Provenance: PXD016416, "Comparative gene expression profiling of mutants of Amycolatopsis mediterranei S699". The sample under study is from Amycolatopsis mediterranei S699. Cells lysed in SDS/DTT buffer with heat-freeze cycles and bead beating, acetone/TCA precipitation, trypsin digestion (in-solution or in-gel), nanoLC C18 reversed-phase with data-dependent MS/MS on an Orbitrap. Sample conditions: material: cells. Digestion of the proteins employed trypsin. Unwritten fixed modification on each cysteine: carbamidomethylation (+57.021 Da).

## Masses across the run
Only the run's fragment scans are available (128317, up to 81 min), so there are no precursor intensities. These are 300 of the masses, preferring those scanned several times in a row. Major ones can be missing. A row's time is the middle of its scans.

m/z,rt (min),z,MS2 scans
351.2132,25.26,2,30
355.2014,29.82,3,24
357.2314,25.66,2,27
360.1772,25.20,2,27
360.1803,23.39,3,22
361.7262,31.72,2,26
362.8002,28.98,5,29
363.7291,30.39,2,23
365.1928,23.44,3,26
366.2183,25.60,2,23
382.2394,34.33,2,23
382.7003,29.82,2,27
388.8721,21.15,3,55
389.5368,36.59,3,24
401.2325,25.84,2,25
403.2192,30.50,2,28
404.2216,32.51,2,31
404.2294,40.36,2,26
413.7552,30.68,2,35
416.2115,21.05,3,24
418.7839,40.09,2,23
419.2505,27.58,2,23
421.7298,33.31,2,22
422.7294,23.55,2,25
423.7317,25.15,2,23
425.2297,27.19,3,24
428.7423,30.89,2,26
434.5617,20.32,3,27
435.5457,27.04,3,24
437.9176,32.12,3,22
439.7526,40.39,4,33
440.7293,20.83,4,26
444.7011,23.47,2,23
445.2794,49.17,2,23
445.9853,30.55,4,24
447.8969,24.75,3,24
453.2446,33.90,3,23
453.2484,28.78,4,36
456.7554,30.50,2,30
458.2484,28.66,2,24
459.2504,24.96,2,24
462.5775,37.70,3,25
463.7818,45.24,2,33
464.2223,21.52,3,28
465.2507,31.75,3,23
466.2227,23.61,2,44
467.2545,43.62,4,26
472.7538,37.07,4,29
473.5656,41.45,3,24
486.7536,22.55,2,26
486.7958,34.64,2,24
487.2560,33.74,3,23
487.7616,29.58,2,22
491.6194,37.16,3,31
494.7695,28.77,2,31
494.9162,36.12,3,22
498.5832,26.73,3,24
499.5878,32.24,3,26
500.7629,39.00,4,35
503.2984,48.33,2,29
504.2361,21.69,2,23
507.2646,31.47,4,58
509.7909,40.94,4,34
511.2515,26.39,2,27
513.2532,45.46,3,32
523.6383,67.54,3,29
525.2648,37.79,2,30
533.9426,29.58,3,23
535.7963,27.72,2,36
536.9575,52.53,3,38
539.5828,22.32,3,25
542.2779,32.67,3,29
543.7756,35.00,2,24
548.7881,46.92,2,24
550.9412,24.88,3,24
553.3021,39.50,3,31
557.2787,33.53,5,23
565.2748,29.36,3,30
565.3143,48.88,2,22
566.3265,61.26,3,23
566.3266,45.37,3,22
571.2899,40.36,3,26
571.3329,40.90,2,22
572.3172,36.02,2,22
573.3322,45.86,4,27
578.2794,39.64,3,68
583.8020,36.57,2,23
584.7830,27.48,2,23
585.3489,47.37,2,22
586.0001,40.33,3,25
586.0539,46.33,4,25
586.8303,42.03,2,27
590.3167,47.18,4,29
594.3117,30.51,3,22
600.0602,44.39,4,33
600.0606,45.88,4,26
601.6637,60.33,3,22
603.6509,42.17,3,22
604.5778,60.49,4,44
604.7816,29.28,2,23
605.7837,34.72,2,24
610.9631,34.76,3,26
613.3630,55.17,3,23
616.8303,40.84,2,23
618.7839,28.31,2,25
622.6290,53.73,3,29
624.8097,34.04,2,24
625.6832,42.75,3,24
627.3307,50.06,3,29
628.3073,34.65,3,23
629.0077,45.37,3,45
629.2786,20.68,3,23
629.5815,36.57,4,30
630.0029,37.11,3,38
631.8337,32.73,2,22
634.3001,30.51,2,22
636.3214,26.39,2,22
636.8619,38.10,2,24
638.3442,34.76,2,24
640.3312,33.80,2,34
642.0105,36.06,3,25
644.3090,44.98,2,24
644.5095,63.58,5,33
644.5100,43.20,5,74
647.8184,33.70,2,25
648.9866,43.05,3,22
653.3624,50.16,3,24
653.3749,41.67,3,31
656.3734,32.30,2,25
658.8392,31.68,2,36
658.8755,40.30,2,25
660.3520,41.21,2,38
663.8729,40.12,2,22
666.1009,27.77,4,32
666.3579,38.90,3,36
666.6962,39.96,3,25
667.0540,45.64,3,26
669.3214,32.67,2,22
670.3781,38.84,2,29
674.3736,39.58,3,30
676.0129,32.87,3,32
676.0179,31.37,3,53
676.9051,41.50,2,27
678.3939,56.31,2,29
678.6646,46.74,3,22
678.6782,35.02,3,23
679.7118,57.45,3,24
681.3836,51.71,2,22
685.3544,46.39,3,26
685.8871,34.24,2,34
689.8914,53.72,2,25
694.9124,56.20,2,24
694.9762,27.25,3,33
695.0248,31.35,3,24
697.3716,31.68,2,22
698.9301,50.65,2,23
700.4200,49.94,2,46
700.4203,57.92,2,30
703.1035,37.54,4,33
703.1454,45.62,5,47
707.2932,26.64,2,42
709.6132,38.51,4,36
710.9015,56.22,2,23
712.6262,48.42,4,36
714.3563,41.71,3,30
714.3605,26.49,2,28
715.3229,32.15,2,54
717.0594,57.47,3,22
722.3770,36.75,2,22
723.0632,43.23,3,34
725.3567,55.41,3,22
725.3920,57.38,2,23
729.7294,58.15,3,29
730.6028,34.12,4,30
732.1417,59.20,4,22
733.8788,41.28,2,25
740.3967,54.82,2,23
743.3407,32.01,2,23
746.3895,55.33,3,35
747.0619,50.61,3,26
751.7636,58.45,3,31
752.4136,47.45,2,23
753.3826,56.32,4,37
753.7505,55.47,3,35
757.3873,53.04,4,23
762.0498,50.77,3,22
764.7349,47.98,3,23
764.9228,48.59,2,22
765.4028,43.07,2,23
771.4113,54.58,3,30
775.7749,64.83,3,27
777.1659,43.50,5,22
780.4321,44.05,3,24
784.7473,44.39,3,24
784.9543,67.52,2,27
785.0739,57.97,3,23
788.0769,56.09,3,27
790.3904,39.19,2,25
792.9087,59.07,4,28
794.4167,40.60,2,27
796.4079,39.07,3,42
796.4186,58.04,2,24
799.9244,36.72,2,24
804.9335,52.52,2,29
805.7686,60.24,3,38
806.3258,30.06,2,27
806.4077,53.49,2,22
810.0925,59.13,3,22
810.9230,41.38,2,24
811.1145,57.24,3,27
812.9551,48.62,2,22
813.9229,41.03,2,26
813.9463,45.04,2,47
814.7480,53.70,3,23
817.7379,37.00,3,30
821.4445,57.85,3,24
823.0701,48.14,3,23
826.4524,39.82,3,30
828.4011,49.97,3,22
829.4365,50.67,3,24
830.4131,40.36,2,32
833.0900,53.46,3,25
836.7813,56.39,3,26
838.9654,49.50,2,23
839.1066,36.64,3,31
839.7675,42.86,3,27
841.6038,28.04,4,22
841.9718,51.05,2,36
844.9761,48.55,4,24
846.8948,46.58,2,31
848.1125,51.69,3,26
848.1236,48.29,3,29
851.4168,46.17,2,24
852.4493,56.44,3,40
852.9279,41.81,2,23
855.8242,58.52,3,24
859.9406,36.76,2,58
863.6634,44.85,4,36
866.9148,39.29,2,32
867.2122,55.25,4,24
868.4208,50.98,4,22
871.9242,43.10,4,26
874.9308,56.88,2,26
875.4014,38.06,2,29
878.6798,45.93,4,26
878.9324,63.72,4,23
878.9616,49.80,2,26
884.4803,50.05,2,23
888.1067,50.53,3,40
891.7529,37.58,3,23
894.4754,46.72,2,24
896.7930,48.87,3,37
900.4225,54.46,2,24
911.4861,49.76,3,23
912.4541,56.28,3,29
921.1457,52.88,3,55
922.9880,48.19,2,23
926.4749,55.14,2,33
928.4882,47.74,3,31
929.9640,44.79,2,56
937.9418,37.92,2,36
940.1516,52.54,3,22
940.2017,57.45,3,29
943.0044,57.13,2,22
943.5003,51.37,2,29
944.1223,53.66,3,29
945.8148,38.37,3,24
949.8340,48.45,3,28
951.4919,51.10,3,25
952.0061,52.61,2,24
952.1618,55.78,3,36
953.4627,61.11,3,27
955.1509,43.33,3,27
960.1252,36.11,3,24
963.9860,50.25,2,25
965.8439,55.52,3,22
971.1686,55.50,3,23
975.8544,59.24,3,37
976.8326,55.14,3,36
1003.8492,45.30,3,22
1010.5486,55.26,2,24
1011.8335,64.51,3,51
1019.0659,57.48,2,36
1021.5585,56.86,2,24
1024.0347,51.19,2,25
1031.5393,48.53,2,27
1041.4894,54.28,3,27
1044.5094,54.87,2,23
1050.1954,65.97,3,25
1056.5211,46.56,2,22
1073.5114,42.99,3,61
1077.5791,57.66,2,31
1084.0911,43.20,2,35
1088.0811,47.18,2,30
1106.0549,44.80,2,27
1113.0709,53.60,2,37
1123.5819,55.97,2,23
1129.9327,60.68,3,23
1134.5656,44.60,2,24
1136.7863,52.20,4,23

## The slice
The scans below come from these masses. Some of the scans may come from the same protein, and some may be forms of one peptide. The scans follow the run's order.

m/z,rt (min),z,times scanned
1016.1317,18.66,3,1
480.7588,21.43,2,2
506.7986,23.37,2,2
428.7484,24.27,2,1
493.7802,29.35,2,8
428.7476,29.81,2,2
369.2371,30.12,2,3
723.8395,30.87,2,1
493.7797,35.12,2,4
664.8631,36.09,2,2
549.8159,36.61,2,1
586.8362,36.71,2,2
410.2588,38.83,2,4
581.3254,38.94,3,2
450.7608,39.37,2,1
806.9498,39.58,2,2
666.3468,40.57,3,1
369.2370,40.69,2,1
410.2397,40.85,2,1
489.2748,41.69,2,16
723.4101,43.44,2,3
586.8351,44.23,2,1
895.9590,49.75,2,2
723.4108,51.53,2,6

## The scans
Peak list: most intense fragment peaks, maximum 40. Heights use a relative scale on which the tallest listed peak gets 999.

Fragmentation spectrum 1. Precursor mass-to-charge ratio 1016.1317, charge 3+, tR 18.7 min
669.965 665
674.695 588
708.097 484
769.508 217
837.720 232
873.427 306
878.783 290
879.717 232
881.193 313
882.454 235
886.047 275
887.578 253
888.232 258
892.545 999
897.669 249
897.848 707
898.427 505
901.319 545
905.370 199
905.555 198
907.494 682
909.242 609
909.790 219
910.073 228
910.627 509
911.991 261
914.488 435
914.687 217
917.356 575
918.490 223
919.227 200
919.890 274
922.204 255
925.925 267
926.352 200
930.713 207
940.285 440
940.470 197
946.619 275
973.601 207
Match: no reliable match

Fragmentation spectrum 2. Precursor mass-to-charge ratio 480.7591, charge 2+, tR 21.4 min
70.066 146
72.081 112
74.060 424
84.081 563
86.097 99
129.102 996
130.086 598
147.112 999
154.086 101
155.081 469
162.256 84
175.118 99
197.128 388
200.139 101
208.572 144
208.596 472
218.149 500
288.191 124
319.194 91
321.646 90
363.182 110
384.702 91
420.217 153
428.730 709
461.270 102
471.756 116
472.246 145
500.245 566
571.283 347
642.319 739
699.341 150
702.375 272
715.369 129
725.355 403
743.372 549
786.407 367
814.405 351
Match: RDLDAATAK
P(correct): 99%
Fragment matches:
m/z 74.060: immonium T
m/z 84.081: immonium K-17
m/z 86.097: immonium L/I
m/z 129.102: y1-18
m/z 130.086: y1-17
m/z 147.112: y1
m/z 200.139: y2-18
m/z 218.149: y2
m/z 319.194: y3
m/z 363.182: b7-18(2+)
m/z 461.270: y5
m/z 471.756: p-18(2+)
m/z 472.246: p-17(2+)
m/z 500.245: b4
m/z 571.283: b5
m/z 642.319: b6
m/z 715.369: a7
m/z 725.355: b7-18
m/z 743.372: b7
m/z 786.407: a8
m/z 814.405: b8

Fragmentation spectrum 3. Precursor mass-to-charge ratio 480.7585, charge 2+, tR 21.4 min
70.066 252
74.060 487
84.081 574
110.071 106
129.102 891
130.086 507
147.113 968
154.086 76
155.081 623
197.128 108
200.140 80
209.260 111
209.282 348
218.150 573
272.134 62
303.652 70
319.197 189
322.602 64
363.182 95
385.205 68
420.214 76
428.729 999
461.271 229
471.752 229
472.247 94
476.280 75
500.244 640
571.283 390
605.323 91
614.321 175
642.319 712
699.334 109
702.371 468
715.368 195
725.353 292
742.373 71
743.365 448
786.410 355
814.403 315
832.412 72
Same precursor as scan 2 and at about the same time. The peaks in common include scan 2's b5, b6, b7, b8, y1, y2, y3 and y5.
Match: RDLDAATAK
P(correct): 99%
Fragment matches:
m/z 74.060: immonium T
m/z 84.081: immonium K-17
m/z 129.102: y1-18
m/z 130.086: y1-17
m/z 147.113: y1
m/z 200.140: y2-18
m/z 218.150: y2
m/z 272.134: b2
m/z 319.197: y3
m/z 363.182: b7-18(2+)
m/z 461.271: y5
m/z 471.752: p-18(2+)
m/z 472.247: p-17(2+)
m/z 500.244: b4
m/z 571.283: b5
m/z 614.321: a6
m/z 642.319: b6
m/z 715.368: a7
m/z 725.353: b7-18
m/z 743.365: b7
m/z 786.410: a8
m/z 814.403: b8

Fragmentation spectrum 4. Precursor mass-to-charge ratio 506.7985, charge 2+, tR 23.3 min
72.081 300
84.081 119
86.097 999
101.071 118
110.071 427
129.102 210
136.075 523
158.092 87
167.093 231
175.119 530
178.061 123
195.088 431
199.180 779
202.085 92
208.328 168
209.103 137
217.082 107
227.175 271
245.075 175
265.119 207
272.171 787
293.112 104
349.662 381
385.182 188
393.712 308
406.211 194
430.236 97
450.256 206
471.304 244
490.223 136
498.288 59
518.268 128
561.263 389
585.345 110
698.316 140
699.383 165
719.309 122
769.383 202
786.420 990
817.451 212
Match: LLSNNPAKR
P(correct): 99%
Fragment matches:
m/z 84.081: immonium K-17
m/z 86.097: immonium L/I
m/z 158.092: y1-17
m/z 175.119: y1
m/z 199.180: a2
m/z 227.175: b2
m/z 393.712: y7(2+)
m/z 450.256: y8(2+)
m/z 471.304: y4
m/z 498.288: p-17(2+)
m/z 585.345: y5
m/z 699.383: y6
m/z 786.420: y7

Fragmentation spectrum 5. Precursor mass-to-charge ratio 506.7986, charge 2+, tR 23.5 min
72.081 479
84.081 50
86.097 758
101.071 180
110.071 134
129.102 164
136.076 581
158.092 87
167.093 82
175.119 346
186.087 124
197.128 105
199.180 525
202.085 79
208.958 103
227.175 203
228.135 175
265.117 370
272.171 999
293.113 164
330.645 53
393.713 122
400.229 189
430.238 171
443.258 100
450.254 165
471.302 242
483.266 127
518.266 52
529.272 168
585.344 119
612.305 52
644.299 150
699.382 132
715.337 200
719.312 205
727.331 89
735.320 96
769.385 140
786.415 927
Same precursor as scan 4 and at about the same time. Recurring here: that scan's b2, y1, y4, y5, y6, y7, y7(2+) and y8(2+).
Match: LLSNNPAKR
P(correct): 99%
Fragment matches:
m/z 84.081: immonium K-17
m/z 86.097: immonium L/I
m/z 158.092: y1-17
m/z 175.119: y1
m/z 199.180: a2
m/z 227.175: b2
m/z 393.713: y7(2+)
m/z 450.254: y8(2+)
m/z 471.302: y4
m/z 585.344: y5
m/z 699.382: y6
m/z 769.385: y7-17
m/z 786.415: y7
Likely also present: AGVAADEPAGR, charge 2, m/z 507.25; its peaks: b3 228.135, y4 400.229, y5 529.272, y6 644.299, y7 715.337

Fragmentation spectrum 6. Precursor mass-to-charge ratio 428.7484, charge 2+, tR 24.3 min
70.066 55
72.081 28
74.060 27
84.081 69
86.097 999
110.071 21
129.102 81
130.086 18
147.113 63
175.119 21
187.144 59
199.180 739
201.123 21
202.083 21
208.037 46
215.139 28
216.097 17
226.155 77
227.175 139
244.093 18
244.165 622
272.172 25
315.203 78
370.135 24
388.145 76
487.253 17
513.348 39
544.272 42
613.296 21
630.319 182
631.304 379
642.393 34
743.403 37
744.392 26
Against scan 4, this peptide measures about 156.10 Da lighter. Recurring here: that scan's b2. Moved by the same mass: scan 4's y4 to 315.203 (y3 here), y7 to 630.319 (y6 here).
Match: LLSNNPAK
P(correct): 95%
Fragment matches:
m/z 70.066: immonium P
m/z 84.081: immonium K-17
m/z 86.097: immonium L/I
m/z 129.102: y1-18
m/z 130.086: y1-17
m/z 147.113: y1
m/z 199.180: a2
m/z 201.123: y2-17
m/z 202.083: internal SN
m/z 227.175: b2
m/z 315.203: y3
m/z 613.296: y6-17
m/z 630.319: y6
m/z 743.403: y7
Likely also present: LISGAGDPK, charge 2, m/z 429.24; its peaks: y2 244.165, y5 487.253, y6 544.272, y7 631.304, y8 744.392

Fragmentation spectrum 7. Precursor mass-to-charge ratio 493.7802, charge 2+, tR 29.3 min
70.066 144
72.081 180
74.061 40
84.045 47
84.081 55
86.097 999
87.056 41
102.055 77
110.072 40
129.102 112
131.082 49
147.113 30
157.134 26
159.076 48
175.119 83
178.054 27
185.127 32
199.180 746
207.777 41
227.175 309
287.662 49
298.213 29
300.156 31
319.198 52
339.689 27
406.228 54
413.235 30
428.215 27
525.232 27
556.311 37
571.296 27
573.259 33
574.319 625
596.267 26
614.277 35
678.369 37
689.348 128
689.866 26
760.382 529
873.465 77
Match: LLADPASTAK
P(correct): 99%
Fragment matches:
m/z 70.066: immonium P
m/z 74.061: immonium T
m/z 84.081: immonium K-17
m/z 86.097: immonium L/I
m/z 129.102: y1-18
m/z 131.082: internal AS-28
m/z 147.113: y1
m/z 157.134: internal LA-28
m/z 159.076: internal AS
m/z 185.127: internal LA
m/z 199.180: a2
m/z 227.175: b2
m/z 287.662: y6(2+)
m/z 298.213: b3
m/z 300.156: internal LAD
m/z 319.198: y3
m/z 406.228: y4
m/z 413.235: b4
m/z 428.215: internal PASTA
m/z 556.311: y6-18
m/z 574.319: y6
m/z 689.348: y7
m/z 760.382: y8
m/z 873.465: y9

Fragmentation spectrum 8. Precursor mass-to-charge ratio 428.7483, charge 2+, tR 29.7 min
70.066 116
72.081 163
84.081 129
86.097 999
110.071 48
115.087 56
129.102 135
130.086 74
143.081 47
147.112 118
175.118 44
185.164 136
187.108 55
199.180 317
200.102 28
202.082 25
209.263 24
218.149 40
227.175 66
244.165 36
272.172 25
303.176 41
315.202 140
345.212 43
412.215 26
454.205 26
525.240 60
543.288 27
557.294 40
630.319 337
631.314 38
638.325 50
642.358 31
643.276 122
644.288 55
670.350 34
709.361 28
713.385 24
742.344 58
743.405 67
The same precursor as scan 6, but 5 min later. Shared peaks include scan 6's b2, y1, y3, y6 and y7.
Match: LLSNNPAK
P(correct): 99%
Fragment matches:
m/z 70.066: immonium P
m/z 84.081: immonium K-17
m/z 86.097: immonium L/I
m/z 129.102: y1-18
m/z 130.086: y1-17
m/z 147.112: y1
m/z 199.180: a2
m/z 202.082: internal SN
m/z 218.149: y2
m/z 227.175: b2
m/z 315.202: y3
m/z 412.215: y4-17
m/z 543.288: y5
m/z 630.319: y6
m/z 743.405: y7

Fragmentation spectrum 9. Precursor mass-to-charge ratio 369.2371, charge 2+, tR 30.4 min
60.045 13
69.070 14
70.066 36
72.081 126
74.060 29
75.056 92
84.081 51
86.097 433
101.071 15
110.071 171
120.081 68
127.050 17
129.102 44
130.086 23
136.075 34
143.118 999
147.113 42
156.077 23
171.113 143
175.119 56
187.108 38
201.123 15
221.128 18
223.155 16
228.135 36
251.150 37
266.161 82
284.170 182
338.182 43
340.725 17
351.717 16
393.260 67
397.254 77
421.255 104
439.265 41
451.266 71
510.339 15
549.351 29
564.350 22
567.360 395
Match: GIGLLHK
P(correct): 99%
Fragment matches:
m/z 84.081: immonium K-17
m/z 86.097: immonium L/I
m/z 110.071: immonium H
m/z 129.102: y1-18
m/z 130.086: y1-17
m/z 143.118: a2
m/z 147.113: y1
m/z 171.113: b2
m/z 223.155: internal LH-28
m/z 228.135: b3
m/z 251.150: internal LH
m/z 266.161: y2-18
m/z 284.170: y2
m/z 340.725: y6(2+)
m/z 397.254: y3
m/z 421.255: internal GLLH
m/z 510.339: y4
m/z 567.360: y5

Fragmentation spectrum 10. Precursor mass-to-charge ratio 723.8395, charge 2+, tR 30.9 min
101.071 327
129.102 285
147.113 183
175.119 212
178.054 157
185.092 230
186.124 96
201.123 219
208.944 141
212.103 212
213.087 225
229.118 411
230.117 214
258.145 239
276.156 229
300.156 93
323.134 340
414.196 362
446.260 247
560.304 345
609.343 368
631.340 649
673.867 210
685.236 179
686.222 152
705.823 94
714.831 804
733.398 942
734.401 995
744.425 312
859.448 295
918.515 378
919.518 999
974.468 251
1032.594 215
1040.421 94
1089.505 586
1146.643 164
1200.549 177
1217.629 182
Match: QTQDDDIANGIEK
P(correct): 99%
Fragment matches:
m/z 101.071: a1
m/z 129.102: y1-18
m/z 147.113: y1
m/z 201.123: internal DI-28
m/z 212.103: b2-18
m/z 213.087: b2-17
m/z 229.118: internal DI
m/z 258.145: y2-18
m/z 276.156: y2
m/z 300.156: internal DIA
m/z 414.196: internal DIAN
m/z 446.260: y4
m/z 560.304: y5
m/z 631.340: y6
m/z 685.236: b6-18
m/z 686.222: b6-17
m/z 714.831: p-18(2+)
m/z 744.425: y7
m/z 859.448: y8
m/z 1040.421: b10-18
m/z 1089.505: y10

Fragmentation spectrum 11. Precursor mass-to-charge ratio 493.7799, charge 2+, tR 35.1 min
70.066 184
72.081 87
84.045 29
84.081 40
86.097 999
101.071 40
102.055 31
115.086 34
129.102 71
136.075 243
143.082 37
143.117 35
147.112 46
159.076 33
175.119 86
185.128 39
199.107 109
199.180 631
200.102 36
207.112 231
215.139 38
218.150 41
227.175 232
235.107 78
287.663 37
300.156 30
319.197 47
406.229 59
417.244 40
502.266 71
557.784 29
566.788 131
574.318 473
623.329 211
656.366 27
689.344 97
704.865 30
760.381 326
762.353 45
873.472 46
Same precursor as scan 7, but 6 min later. Recurring here: that scan's y1, y3, y4, y6, y6(2+), y7, y8 and y9.
Match: LLADPASTAK
P(correct): 99%
Fragment matches:
m/z 70.066: immonium P
m/z 84.081: immonium K-17
m/z 86.097: immonium L/I
m/z 129.102: y1-18
m/z 147.112: y1
m/z 159.076: internal AS
m/z 185.128: internal LA
m/z 199.180: a2
m/z 218.150: y2
m/z 227.175: b2
m/z 287.663: y6(2+)
m/z 300.156: internal LAD
m/z 319.197: y3
m/z 406.229: y4
m/z 574.318: y6
m/z 689.344: y7
m/z 760.381: y8
m/z 873.472: y9

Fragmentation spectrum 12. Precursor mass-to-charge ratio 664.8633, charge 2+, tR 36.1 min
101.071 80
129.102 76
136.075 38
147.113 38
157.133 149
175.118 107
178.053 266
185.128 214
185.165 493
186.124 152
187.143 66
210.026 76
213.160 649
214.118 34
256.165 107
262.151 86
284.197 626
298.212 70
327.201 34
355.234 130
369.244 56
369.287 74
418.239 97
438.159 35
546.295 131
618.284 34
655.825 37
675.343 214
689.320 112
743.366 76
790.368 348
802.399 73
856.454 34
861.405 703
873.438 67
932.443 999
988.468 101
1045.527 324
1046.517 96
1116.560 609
Match: VLALAADEQGVSR
P(correct): 99%
Fragment matches:
m/z 101.071: immonium Q
m/z 157.133: internal LA-28
m/z 175.118: y1
m/z 185.128: internal LA
m/z 185.165: a2
m/z 213.160: b2
m/z 256.165: internal ALA
m/z 262.151: y2
m/z 284.197: b3
m/z 298.212: internal LAL
m/z 327.201: internal ALAA
m/z 418.239: y4
m/z 546.295: y5
m/z 675.343: y6
m/z 790.368: y7
m/z 861.405: y8
m/z 932.443: y9
m/z 1045.527: y10
m/z 1116.560: y11
Likely also present: NVQDAIADAEQR, charge 2, m/z 665.32; its peaks: b2 214.118, y5 618.284, y6 689.320, y7 802.399, y8 873.438, y9 988.468

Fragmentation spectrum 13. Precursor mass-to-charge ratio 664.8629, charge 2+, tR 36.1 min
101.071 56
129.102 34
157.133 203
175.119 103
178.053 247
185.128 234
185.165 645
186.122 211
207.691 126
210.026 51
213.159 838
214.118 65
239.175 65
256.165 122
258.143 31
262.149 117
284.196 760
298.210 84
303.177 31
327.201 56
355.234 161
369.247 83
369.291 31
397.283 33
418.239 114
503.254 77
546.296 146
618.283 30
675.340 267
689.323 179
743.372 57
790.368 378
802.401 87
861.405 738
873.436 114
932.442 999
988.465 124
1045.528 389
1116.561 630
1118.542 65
The same precursor as scan 12 and at about the same time. Recurring here: that scan's y4, y5, y6, y7, y8, y9, y10 and y11.
Match: VLALAADEQGVSR
P(correct): 99%
Fragment matches:
m/z 101.071: immonium Q
m/z 157.133: internal LA-28
m/z 175.119: y1
m/z 185.128: internal LA
m/z 185.165: a2
m/z 213.159: b2
m/z 256.165: internal ALA
m/z 262.149: y2
m/z 284.196: b3
m/z 298.210: internal LAL
m/z 327.201: internal ALAA
m/z 369.247: internal LALA
m/z 397.283: b4
m/z 418.239: y4
m/z 546.296: y5
m/z 675.340: y6
m/z 790.368: y7
m/z 861.405: y8
m/z 932.442: y9
m/z 1045.528: y10
m/z 1116.561: y11
Likely also present: NVQDAIADAEQR, charge 2, m/z 665.32; its peaks: b2 214.118, y2 303.177, y4 503.254, y5 618.283, y6 689.323, y7 802.401, y8 873.436, y9 988.465

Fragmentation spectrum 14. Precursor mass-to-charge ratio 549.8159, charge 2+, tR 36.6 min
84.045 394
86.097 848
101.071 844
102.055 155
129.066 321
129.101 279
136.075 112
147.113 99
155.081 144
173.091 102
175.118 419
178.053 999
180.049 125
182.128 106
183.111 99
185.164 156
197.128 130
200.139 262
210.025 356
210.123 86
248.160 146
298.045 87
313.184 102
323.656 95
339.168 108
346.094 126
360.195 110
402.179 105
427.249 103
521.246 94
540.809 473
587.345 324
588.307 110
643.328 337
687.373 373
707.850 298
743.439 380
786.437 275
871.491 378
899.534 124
Match: QALVVLDNAR
P(correct): 99%
Fragment matches:
m/z 84.045: immonium Q-17
m/z 86.097: immonium L/I
m/z 101.071: a1
m/z 175.118: y1
m/z 313.184: b3
m/z 360.195: y3
m/z 427.249: internal VVLD
m/z 540.809: p-18(2+)
m/z 588.307: y5
m/z 687.373: y6
m/z 786.437: y7
m/z 899.534: y8

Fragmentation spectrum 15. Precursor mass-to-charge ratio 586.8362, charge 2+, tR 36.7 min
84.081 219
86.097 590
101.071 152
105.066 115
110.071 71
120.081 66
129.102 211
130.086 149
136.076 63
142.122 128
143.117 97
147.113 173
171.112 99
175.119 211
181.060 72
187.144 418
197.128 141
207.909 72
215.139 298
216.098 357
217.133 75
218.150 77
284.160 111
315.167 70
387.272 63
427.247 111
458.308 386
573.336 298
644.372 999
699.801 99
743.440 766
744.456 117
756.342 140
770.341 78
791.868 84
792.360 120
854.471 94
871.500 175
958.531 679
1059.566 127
Match: LTSQVADAIVR
P(correct): 99%
Fragment matches:
m/z 86.097: immonium L/I
m/z 101.071: immonium Q
m/z 143.117: internal VA-28
m/z 171.112: internal VA
m/z 175.119: y1
m/z 187.144: a2
m/z 197.128: b2-18
m/z 215.139: b2
m/z 216.098: internal SQ
m/z 284.160: b3-18
m/z 315.167: internal SQV
m/z 387.272: y3
m/z 427.247: y8-18(2+)
m/z 458.308: y4
m/z 573.336: y5
m/z 644.372: y6
m/z 743.440: y7
m/z 854.471: y8-17
m/z 871.500: y8
m/z 958.531: y9

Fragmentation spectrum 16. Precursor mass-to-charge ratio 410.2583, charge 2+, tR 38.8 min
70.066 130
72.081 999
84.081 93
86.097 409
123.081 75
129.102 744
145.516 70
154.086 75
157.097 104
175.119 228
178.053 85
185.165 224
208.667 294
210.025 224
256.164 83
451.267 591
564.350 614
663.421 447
Match: GVVLYIR
P(correct): 98%
Fragment matches:
m/z 72.081: immonium V
m/z 86.097: immonium L/I
m/z 129.102: a2
m/z 157.097: b2
m/z 175.119: y1
m/z 256.164: b3
m/z 451.267: y3
m/z 564.350: y4
m/z 663.421: y5

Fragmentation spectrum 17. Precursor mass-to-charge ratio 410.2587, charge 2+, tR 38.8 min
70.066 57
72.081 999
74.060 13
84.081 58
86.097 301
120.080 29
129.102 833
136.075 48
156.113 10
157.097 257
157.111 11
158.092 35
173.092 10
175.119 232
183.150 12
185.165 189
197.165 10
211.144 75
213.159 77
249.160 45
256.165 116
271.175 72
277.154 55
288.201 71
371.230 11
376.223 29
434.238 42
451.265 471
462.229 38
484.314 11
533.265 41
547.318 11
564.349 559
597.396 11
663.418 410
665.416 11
Same precursor as scan 16 and at about the same time. Recurring here: that scan's b2, b3, y1, y3, y4 and y5.
Match: GVVLYIR
P(correct): 99%
Fragment matches:
m/z 72.081: immonium V
m/z 86.097: immonium L/I
m/z 129.102: a2
m/z 136.075: immonium Y
m/z 157.097: b2
m/z 158.092: y1-17
m/z 175.119: y1
m/z 185.165: internal VL-28
m/z 213.159: internal VL
m/z 249.160: internal LY-28
m/z 256.165: b3
m/z 271.175: y2-17
m/z 277.154: internal LY
m/z 288.201: y2
m/z 376.223: internal VLY
m/z 434.238: y3-17
m/z 451.265: y3
m/z 547.318: y4-17
m/z 564.349: y4
m/z 663.418: y5

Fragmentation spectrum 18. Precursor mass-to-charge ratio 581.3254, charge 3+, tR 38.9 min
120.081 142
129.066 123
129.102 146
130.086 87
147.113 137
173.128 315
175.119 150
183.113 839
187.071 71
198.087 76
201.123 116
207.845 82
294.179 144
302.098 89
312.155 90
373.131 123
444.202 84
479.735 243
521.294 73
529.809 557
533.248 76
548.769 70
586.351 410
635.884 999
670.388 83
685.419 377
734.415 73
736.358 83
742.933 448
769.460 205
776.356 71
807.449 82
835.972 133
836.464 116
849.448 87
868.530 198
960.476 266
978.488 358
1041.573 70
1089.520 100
Match: AGEDVVIPARPVTVYR
P(correct): 99%
Fragment matches:
m/z 129.066: b2
m/z 173.128: internal VT-28
m/z 175.119: y1
m/z 183.113: internal VT-18
m/z 187.071: internal GE
m/z 201.123: internal VT
m/z 302.098: internal GED
m/z 373.131: b4
m/z 521.294: y9-17(2+)
m/z 529.809: y9(2+)
m/z 586.351: y10(2+)
m/z 635.884: y11(2+)
m/z 685.419: y12(2+)
m/z 734.415: y6
m/z 742.933: y13(2+)
m/z 807.449: y14(2+)
m/z 835.972: y15(2+)
m/z 1041.573: y9-17

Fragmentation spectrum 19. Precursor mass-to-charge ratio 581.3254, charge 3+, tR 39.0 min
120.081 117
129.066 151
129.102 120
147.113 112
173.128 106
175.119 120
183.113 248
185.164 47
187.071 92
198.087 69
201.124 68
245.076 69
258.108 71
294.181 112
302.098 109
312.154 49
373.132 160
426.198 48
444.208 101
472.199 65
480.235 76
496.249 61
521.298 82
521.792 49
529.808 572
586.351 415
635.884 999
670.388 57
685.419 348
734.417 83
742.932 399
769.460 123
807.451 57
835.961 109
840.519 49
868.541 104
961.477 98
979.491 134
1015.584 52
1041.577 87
Same precursor as scan 18 and at about the same time. Recurring here: that scan's y6, y9(2+), y10(2+), y11(2+), y12(2+), y13(2+), y14(2+) and y15(2+).
Match: AGEDVVIPARPVTVYR
P(correct): 99%
Fragment matches:
m/z 129.066: b2
m/z 173.128: internal VT-28
m/z 175.119: y1
m/z 183.113: internal VT-18
m/z 187.071: internal GE
m/z 201.124: internal VT
m/z 245.076: internal ED
m/z 258.108: b3
m/z 302.098: internal GED
m/z 373.132: b4
m/z 444.208: a5
m/z 472.199: b5
m/z 521.298: y9-17(2+)
m/z 529.808: y9(2+)
m/z 586.351: y10(2+)
m/z 635.884: y11(2+)
m/z 685.419: y12(2+)
m/z 734.417: y6
m/z 742.932: y13(2+)
m/z 807.451: y14(2+)
m/z 835.961: y15(2+)
m/z 1041.577: y9-17

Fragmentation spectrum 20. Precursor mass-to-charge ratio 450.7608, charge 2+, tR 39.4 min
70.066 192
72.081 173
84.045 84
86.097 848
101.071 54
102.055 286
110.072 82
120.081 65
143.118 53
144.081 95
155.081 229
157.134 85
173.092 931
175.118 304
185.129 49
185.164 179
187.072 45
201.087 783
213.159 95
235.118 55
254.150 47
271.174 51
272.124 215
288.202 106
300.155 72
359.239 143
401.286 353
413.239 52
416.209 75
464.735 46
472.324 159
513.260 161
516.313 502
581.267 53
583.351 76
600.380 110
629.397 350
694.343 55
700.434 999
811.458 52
Match: AEALDLIR
P(correct): 85%
Other candidates: AEALDILR [10%]
Mass alone cannot separate the I and L versions.
Fragment matches (best match):
m/z 84.045: immonium E-18
m/z 86.097: immonium L/I
m/z 102.055: immonium E
m/z 157.134: internal AL-28
m/z 173.092: a2
m/z 175.118: y1
m/z 185.129: internal AL
m/z 201.087: b2
m/z 271.174: y2-17
m/z 272.124: b3
m/z 288.202: y2
m/z 300.155: internal ALD
m/z 401.286: y3
m/z 413.239: internal ALDL
m/z 516.313: y4
m/z 629.397: y5
m/z 700.434: y6

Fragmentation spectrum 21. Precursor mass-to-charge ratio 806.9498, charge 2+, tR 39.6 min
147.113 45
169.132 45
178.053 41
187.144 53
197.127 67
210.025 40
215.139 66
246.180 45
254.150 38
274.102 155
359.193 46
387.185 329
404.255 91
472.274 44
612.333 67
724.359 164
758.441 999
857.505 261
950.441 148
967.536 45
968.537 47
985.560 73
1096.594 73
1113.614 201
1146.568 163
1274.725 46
Match: LTGDIQQVPSAVSAVK
P(correct): 99%
Fragment matches:
m/z 147.113: y1
m/z 187.144: a2
m/z 197.127: b2-18
m/z 215.139: b2
m/z 246.180: y2
m/z 254.150: b3-18
m/z 274.102: internal TGD
m/z 359.193: a4
m/z 387.185: b4
m/z 404.255: y4
m/z 758.441: y8
m/z 857.505: y9
m/z 968.537: y10-17
m/z 985.560: y10
m/z 1096.594: y11-17
m/z 1113.614: y11

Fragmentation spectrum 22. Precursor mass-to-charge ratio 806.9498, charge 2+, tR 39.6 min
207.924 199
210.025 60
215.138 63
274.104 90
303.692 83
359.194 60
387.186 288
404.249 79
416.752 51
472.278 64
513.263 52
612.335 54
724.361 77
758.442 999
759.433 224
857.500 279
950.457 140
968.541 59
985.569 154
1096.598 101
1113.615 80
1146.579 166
Same precursor as scan 21 and at about the same time. Shared peaks include that scan's b2, b4, y4, y8, y9, y10 and y11.
Match: LTGDIQQVPSAVSAVK
P(correct): 90%
Fragment matches:
m/z 215.138: b2
m/z 274.104: internal TGD
m/z 387.186: b4
m/z 404.249: y4
m/z 513.263: internal PSAVSA
m/z 758.442: y8
m/z 857.500: y9
m/z 968.541: y10-17
m/z 985.569: y10
m/z 1096.598: y11-17
m/z 1113.615: y11

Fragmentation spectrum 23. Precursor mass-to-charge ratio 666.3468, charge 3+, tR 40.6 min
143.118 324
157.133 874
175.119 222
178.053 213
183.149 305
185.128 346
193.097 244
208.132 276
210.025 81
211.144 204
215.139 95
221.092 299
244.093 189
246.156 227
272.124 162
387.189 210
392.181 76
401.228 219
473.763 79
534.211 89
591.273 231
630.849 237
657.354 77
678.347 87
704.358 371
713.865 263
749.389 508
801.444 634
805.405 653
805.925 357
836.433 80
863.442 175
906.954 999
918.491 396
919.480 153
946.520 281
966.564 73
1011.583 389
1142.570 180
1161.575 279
Match: AISDIAAGRPVVVVDDEDR
P(correct): 99%
Fragment matches:
m/z 157.133: a2
m/z 175.119: y1
m/z 185.128: b2
m/z 387.189: b4
m/z 534.211: y4
m/z 678.347: y12(2+)
m/z 713.865: y13(2+)
m/z 749.389: y14(2+)
m/z 805.925: y15(2+)
m/z 863.442: y16(2+)
m/z 906.954: y17(2+)
m/z 1142.570: y10

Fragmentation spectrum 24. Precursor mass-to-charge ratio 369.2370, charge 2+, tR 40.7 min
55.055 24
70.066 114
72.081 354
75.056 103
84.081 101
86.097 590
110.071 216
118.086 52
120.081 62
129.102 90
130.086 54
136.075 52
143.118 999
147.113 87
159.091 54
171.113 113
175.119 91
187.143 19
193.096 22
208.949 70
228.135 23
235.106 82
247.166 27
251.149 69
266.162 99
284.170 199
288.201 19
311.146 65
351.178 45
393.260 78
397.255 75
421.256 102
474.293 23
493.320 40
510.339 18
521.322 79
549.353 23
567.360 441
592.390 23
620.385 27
Same precursor as scan 9, but 10 min later. The peaks in common include scan 9's b2, b3, y1, y2, y3, y4 and y5.
Match: GIGLLHK
P(correct): 99%
Fragment matches:
m/z 84.081: immonium K-17
m/z 86.097: immonium L/I
m/z 110.071: immonium H
m/z 129.102: y1-18
m/z 130.086: y1-17
m/z 143.118: a2
m/z 147.113: y1
m/z 171.113: b2
m/z 228.135: b3
m/z 251.149: internal LH
m/z 266.162: y2-18
m/z 284.170: y2
m/z 397.255: y3
m/z 421.256: internal GLLH
m/z 510.339: y4
m/z 567.360: y5

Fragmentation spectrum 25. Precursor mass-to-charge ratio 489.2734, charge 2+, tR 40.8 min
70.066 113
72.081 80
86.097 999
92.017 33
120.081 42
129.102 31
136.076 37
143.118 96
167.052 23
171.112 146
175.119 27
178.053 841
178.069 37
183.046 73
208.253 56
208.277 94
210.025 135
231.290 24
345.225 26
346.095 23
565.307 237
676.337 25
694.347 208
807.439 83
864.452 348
Match: IGLEGYGLR
P(correct): 99%
Fragment matches:
m/z 86.097: immonium L/I
m/z 136.076: immonium Y
m/z 143.118: a2
m/z 171.112: b2
m/z 175.119: y1
m/z 345.225: y3
m/z 565.307: y5
m/z 676.337: y6-18
m/z 694.347: y6
m/z 807.439: y7
m/z 864.452: y8

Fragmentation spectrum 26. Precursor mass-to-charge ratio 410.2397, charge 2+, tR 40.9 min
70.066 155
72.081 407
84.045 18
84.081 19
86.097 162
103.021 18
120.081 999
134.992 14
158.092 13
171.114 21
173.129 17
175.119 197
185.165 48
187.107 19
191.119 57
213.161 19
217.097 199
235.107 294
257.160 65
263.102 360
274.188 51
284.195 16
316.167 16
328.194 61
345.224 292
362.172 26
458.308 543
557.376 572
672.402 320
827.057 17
Match: FDVLAVR
P(correct): 99%
Fragment matches:
m/z 72.081: immonium V
m/z 86.097: immonium L/I
m/z 120.081: immonium F
m/z 158.092: y1-17
m/z 171.114: internal AV
m/z 175.119: y1
m/z 185.165: internal VL-28
m/z 213.161: internal VL
m/z 235.107: a2
m/z 257.160: y2-17
m/z 263.102: b2
m/z 274.188: y2
m/z 284.195: internal VLA
m/z 328.194: y3-17
m/z 345.224: y3
m/z 362.172: b3
m/z 458.308: y4
m/z 557.376: y5
m/z 672.402: y6

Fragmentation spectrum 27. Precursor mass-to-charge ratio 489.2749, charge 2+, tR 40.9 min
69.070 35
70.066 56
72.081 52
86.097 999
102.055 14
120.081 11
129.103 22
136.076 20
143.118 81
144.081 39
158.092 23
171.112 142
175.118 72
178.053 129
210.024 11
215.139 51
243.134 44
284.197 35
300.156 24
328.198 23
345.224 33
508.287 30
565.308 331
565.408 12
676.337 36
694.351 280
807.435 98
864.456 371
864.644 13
The same precursor as scan 25 and at about the same time. The peaks in common include that scan's b2, y1, y3, y5, y6, y7 and y8.
Match: IGLEGYGLR
P(correct): 99%
Fragment matches:
m/z 86.097: immonium L/I
m/z 102.055: immonium E
m/z 136.076: immonium Y
m/z 143.118: a2
m/z 158.092: y1-17
m/z 171.112: b2
m/z 175.118: y1
m/z 215.139: internal LE-28
m/z 243.134: internal LE
m/z 284.197: b3
m/z 300.156: internal GLE
m/z 328.198: y3-17
m/z 345.224: y3
m/z 508.287: y4
m/z 565.308: y5
m/z 676.337: y6-18
m/z 694.351: y6
m/z 807.435: y7
m/z 864.456: y8

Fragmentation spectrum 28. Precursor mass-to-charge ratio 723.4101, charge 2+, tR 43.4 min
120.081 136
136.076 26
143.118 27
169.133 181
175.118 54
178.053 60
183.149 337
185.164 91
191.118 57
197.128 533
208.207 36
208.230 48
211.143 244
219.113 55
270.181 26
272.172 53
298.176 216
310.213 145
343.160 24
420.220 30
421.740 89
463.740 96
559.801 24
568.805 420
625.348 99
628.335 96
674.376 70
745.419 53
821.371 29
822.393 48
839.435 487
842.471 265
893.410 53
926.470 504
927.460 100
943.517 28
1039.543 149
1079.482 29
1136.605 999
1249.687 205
Match: VPLPISPNPENLR
P(correct): 99%
Fragment matches:
m/z 169.133: a2
m/z 175.118: y1
m/z 183.149: internal PL-28
m/z 197.128: b2
m/z 211.143: internal PL
m/z 298.176: internal PIS
m/z 310.213: b3
m/z 420.220: y7(2+)
m/z 463.740: y8(2+)
m/z 559.801: y10-18(2+)
m/z 568.805: y10(2+)
m/z 625.348: y11(2+)
m/z 628.335: y5
m/z 839.435: y7
m/z 926.470: y8
m/z 1039.543: y9
m/z 1136.605: y10
m/z 1249.687: y11
Likely also present: LVGANLGSVGAVDATPAANTQIK, charge 3, m/z 723.06; its peaks: b3 270.181, y7 745.419, y8 842.471, y9 943.517

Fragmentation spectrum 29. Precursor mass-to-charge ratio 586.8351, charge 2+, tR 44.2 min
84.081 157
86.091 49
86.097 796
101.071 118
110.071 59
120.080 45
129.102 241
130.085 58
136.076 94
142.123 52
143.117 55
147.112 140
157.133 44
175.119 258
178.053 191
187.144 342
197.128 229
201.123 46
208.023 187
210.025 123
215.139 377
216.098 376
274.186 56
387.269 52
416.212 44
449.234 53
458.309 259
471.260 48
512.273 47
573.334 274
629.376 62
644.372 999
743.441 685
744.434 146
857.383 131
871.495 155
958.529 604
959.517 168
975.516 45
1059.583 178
Same precursor as scan 15, but 8 min later. Shared peaks include that scan's y1, y3, y4, y5, y6, y7, y8 and y9.
Match: LTSQVADAIVR
P(correct): 99%
Fragment matches:
m/z 86.097: immonium L/I
m/z 101.071: immonium Q
m/z 175.119: y1
m/z 187.144: a2
m/z 197.128: b2-18
m/z 215.139: b2
m/z 216.098: internal SQ
m/z 274.186: y2
m/z 387.269: y3
m/z 416.212: internal TSQV
m/z 458.309: y4
m/z 471.260: y9-17(2+)
m/z 512.273: b5-17
m/z 573.334: y5
m/z 644.372: y6
m/z 743.441: y7
m/z 871.495: y8
m/z 958.529: y9
m/z 1059.583: y10

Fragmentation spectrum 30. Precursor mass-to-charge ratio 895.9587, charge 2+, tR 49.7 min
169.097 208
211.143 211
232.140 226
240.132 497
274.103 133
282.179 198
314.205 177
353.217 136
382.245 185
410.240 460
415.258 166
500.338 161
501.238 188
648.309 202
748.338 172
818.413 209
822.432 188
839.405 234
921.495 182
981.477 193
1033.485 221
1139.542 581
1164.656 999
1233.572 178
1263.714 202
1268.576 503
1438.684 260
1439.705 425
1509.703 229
Match: IPAAGLEGTYGLFGPDGR
P(correct): 99%
Fragment matches:
m/z 169.097: internal PA
m/z 211.143: b2
m/z 232.140: y2
m/z 240.132: internal PAA
m/z 282.179: b3
m/z 353.217: b4
m/z 382.245: a5
m/z 410.240: b5
m/z 501.238: y5
m/z 648.309: y6
m/z 818.413: y8
m/z 839.405: y17(2+)
m/z 981.477: y9
m/z 1139.542: y11
m/z 1268.576: y12
m/z 1438.684: y14

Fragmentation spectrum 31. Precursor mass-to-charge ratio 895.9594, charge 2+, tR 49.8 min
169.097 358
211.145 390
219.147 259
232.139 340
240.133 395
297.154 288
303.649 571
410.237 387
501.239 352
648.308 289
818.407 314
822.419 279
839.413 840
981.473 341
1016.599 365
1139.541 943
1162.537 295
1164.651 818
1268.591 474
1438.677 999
Same precursor as scan 30 and at about the same time. Shared peaks include scan 30's y5, y6, y8, y9, y11, y12, y14 and y17(2+).
Match: IPAAGLEGTYGLFGPDGR
P(correct): 99%
Fragment matches:
m/z 169.097: internal PA
m/z 211.145: b2
m/z 232.139: y2
m/z 240.133: internal PAA
m/z 297.154: internal PAAG
m/z 410.237: b5
m/z 501.239: y5
m/z 648.308: y6
m/z 818.407: y8
m/z 839.413: y17(2+)
m/z 981.473: y9
m/z 1139.541: y11
m/z 1268.591: y12
m/z 1438.677: y14

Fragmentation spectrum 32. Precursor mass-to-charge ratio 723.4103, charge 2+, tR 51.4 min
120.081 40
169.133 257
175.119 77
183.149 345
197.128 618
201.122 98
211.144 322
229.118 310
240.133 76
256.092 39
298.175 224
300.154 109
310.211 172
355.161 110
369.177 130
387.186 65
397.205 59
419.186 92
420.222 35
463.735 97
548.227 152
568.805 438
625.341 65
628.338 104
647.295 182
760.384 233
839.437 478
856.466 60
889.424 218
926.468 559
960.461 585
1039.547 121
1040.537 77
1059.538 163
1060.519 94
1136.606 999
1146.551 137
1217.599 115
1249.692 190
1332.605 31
The same precursor as scan 28, but 8 min later. Shared peaks include scan 28's y7(2+), y8, y8(2+), y9, y10, y10(2+), y11 and y11(2+).
Match: VPLPISPNPENLR
P(correct): 99%
Fragment matches:
m/z 169.133: a2
m/z 175.119: y1
m/z 183.149: internal PL-28
m/z 197.128: b2
m/z 201.122: internal IS
m/z 211.144: internal PL
m/z 298.175: internal PIS
m/z 310.211: b3
m/z 420.222: y7(2+)
m/z 463.735: y8(2+)
m/z 568.805: y10(2+)
m/z 625.341: y11(2+)
m/z 628.338: y5
m/z 839.437: y7
m/z 926.468: y8
m/z 1039.547: y9
m/z 1136.606: y10
m/z 1249.692: y11

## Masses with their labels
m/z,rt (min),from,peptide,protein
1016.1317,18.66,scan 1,unknown,-
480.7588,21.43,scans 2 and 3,RDLDAATAK,truB
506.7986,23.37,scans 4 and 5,LLSNNPAKR,ribBA
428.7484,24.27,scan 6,LLSNNPAK,ribBA
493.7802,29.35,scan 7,LLADPASTAK,ribBA
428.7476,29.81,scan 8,LLSNNPAK,ribBA
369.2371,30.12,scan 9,GIGLLHK,ribBA
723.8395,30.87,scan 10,QTQDDDIANGIEK,truB
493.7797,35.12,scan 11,LLADPASTAK,ribBA
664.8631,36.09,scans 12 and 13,VLALAADEQGVSR,truB
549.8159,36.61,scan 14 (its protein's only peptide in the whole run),QALVVLDNAR,SARP family transcriptional regulator fused with ATPase domain (A0A9R0U6U8) (rests on one peptide)
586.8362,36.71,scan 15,LTSQVADAIVR,folE
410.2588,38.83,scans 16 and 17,GVVLYIR,ribBA
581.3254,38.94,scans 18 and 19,AGEDVVIPARPVTVYR,truB
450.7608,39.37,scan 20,AEALDLIR,folE
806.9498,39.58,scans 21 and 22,LTGDIQQVPSAVSAVK,truB
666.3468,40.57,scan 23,AISDIAAGRPVVVVDDEDR,ribBA
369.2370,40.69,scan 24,GIGLLHK,ribBA
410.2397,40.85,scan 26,FDVLAVR,truB
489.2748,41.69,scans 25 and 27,IGLEGYGLR,ribBA
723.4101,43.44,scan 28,VPLPISPNPENLR,ribBA
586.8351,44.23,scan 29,LTSQVADAIVR,folE
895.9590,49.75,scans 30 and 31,IPAAGLEGTYGLFGPDGR,truB
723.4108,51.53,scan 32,VPLPISPNPENLR,ribBA

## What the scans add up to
- Scans 2, 3, 10, 12, 13, 18, 19, 21, 22, 26, 30 and 31: 7 peptides of tRNA pseudouridine synthase B (truB, A0A9R0P296). These scans cover residues 81-109, 121-143, 223-231 and 239-269 of its 277 residues.
- Scans 4, 5, 6, 7, 8, 9, 11, 16, 17, 23, 24, 25, 27, 28 and 32: 8 peptides of Riboflavin biosynthesis protein RibBA (ribBA, A0A9R0NVB0). These scans cover residues 30-48, 131-140, 310-316, 322-328, 374-391 and 396-408 of its 442 residues.
- Scans 15, 20 and 29: 2 peptides of GTP cyclohydrolase 1 (folE, A0A9R0UE44). These scans cover residues 134-144 and 191-198 of its 201 residues.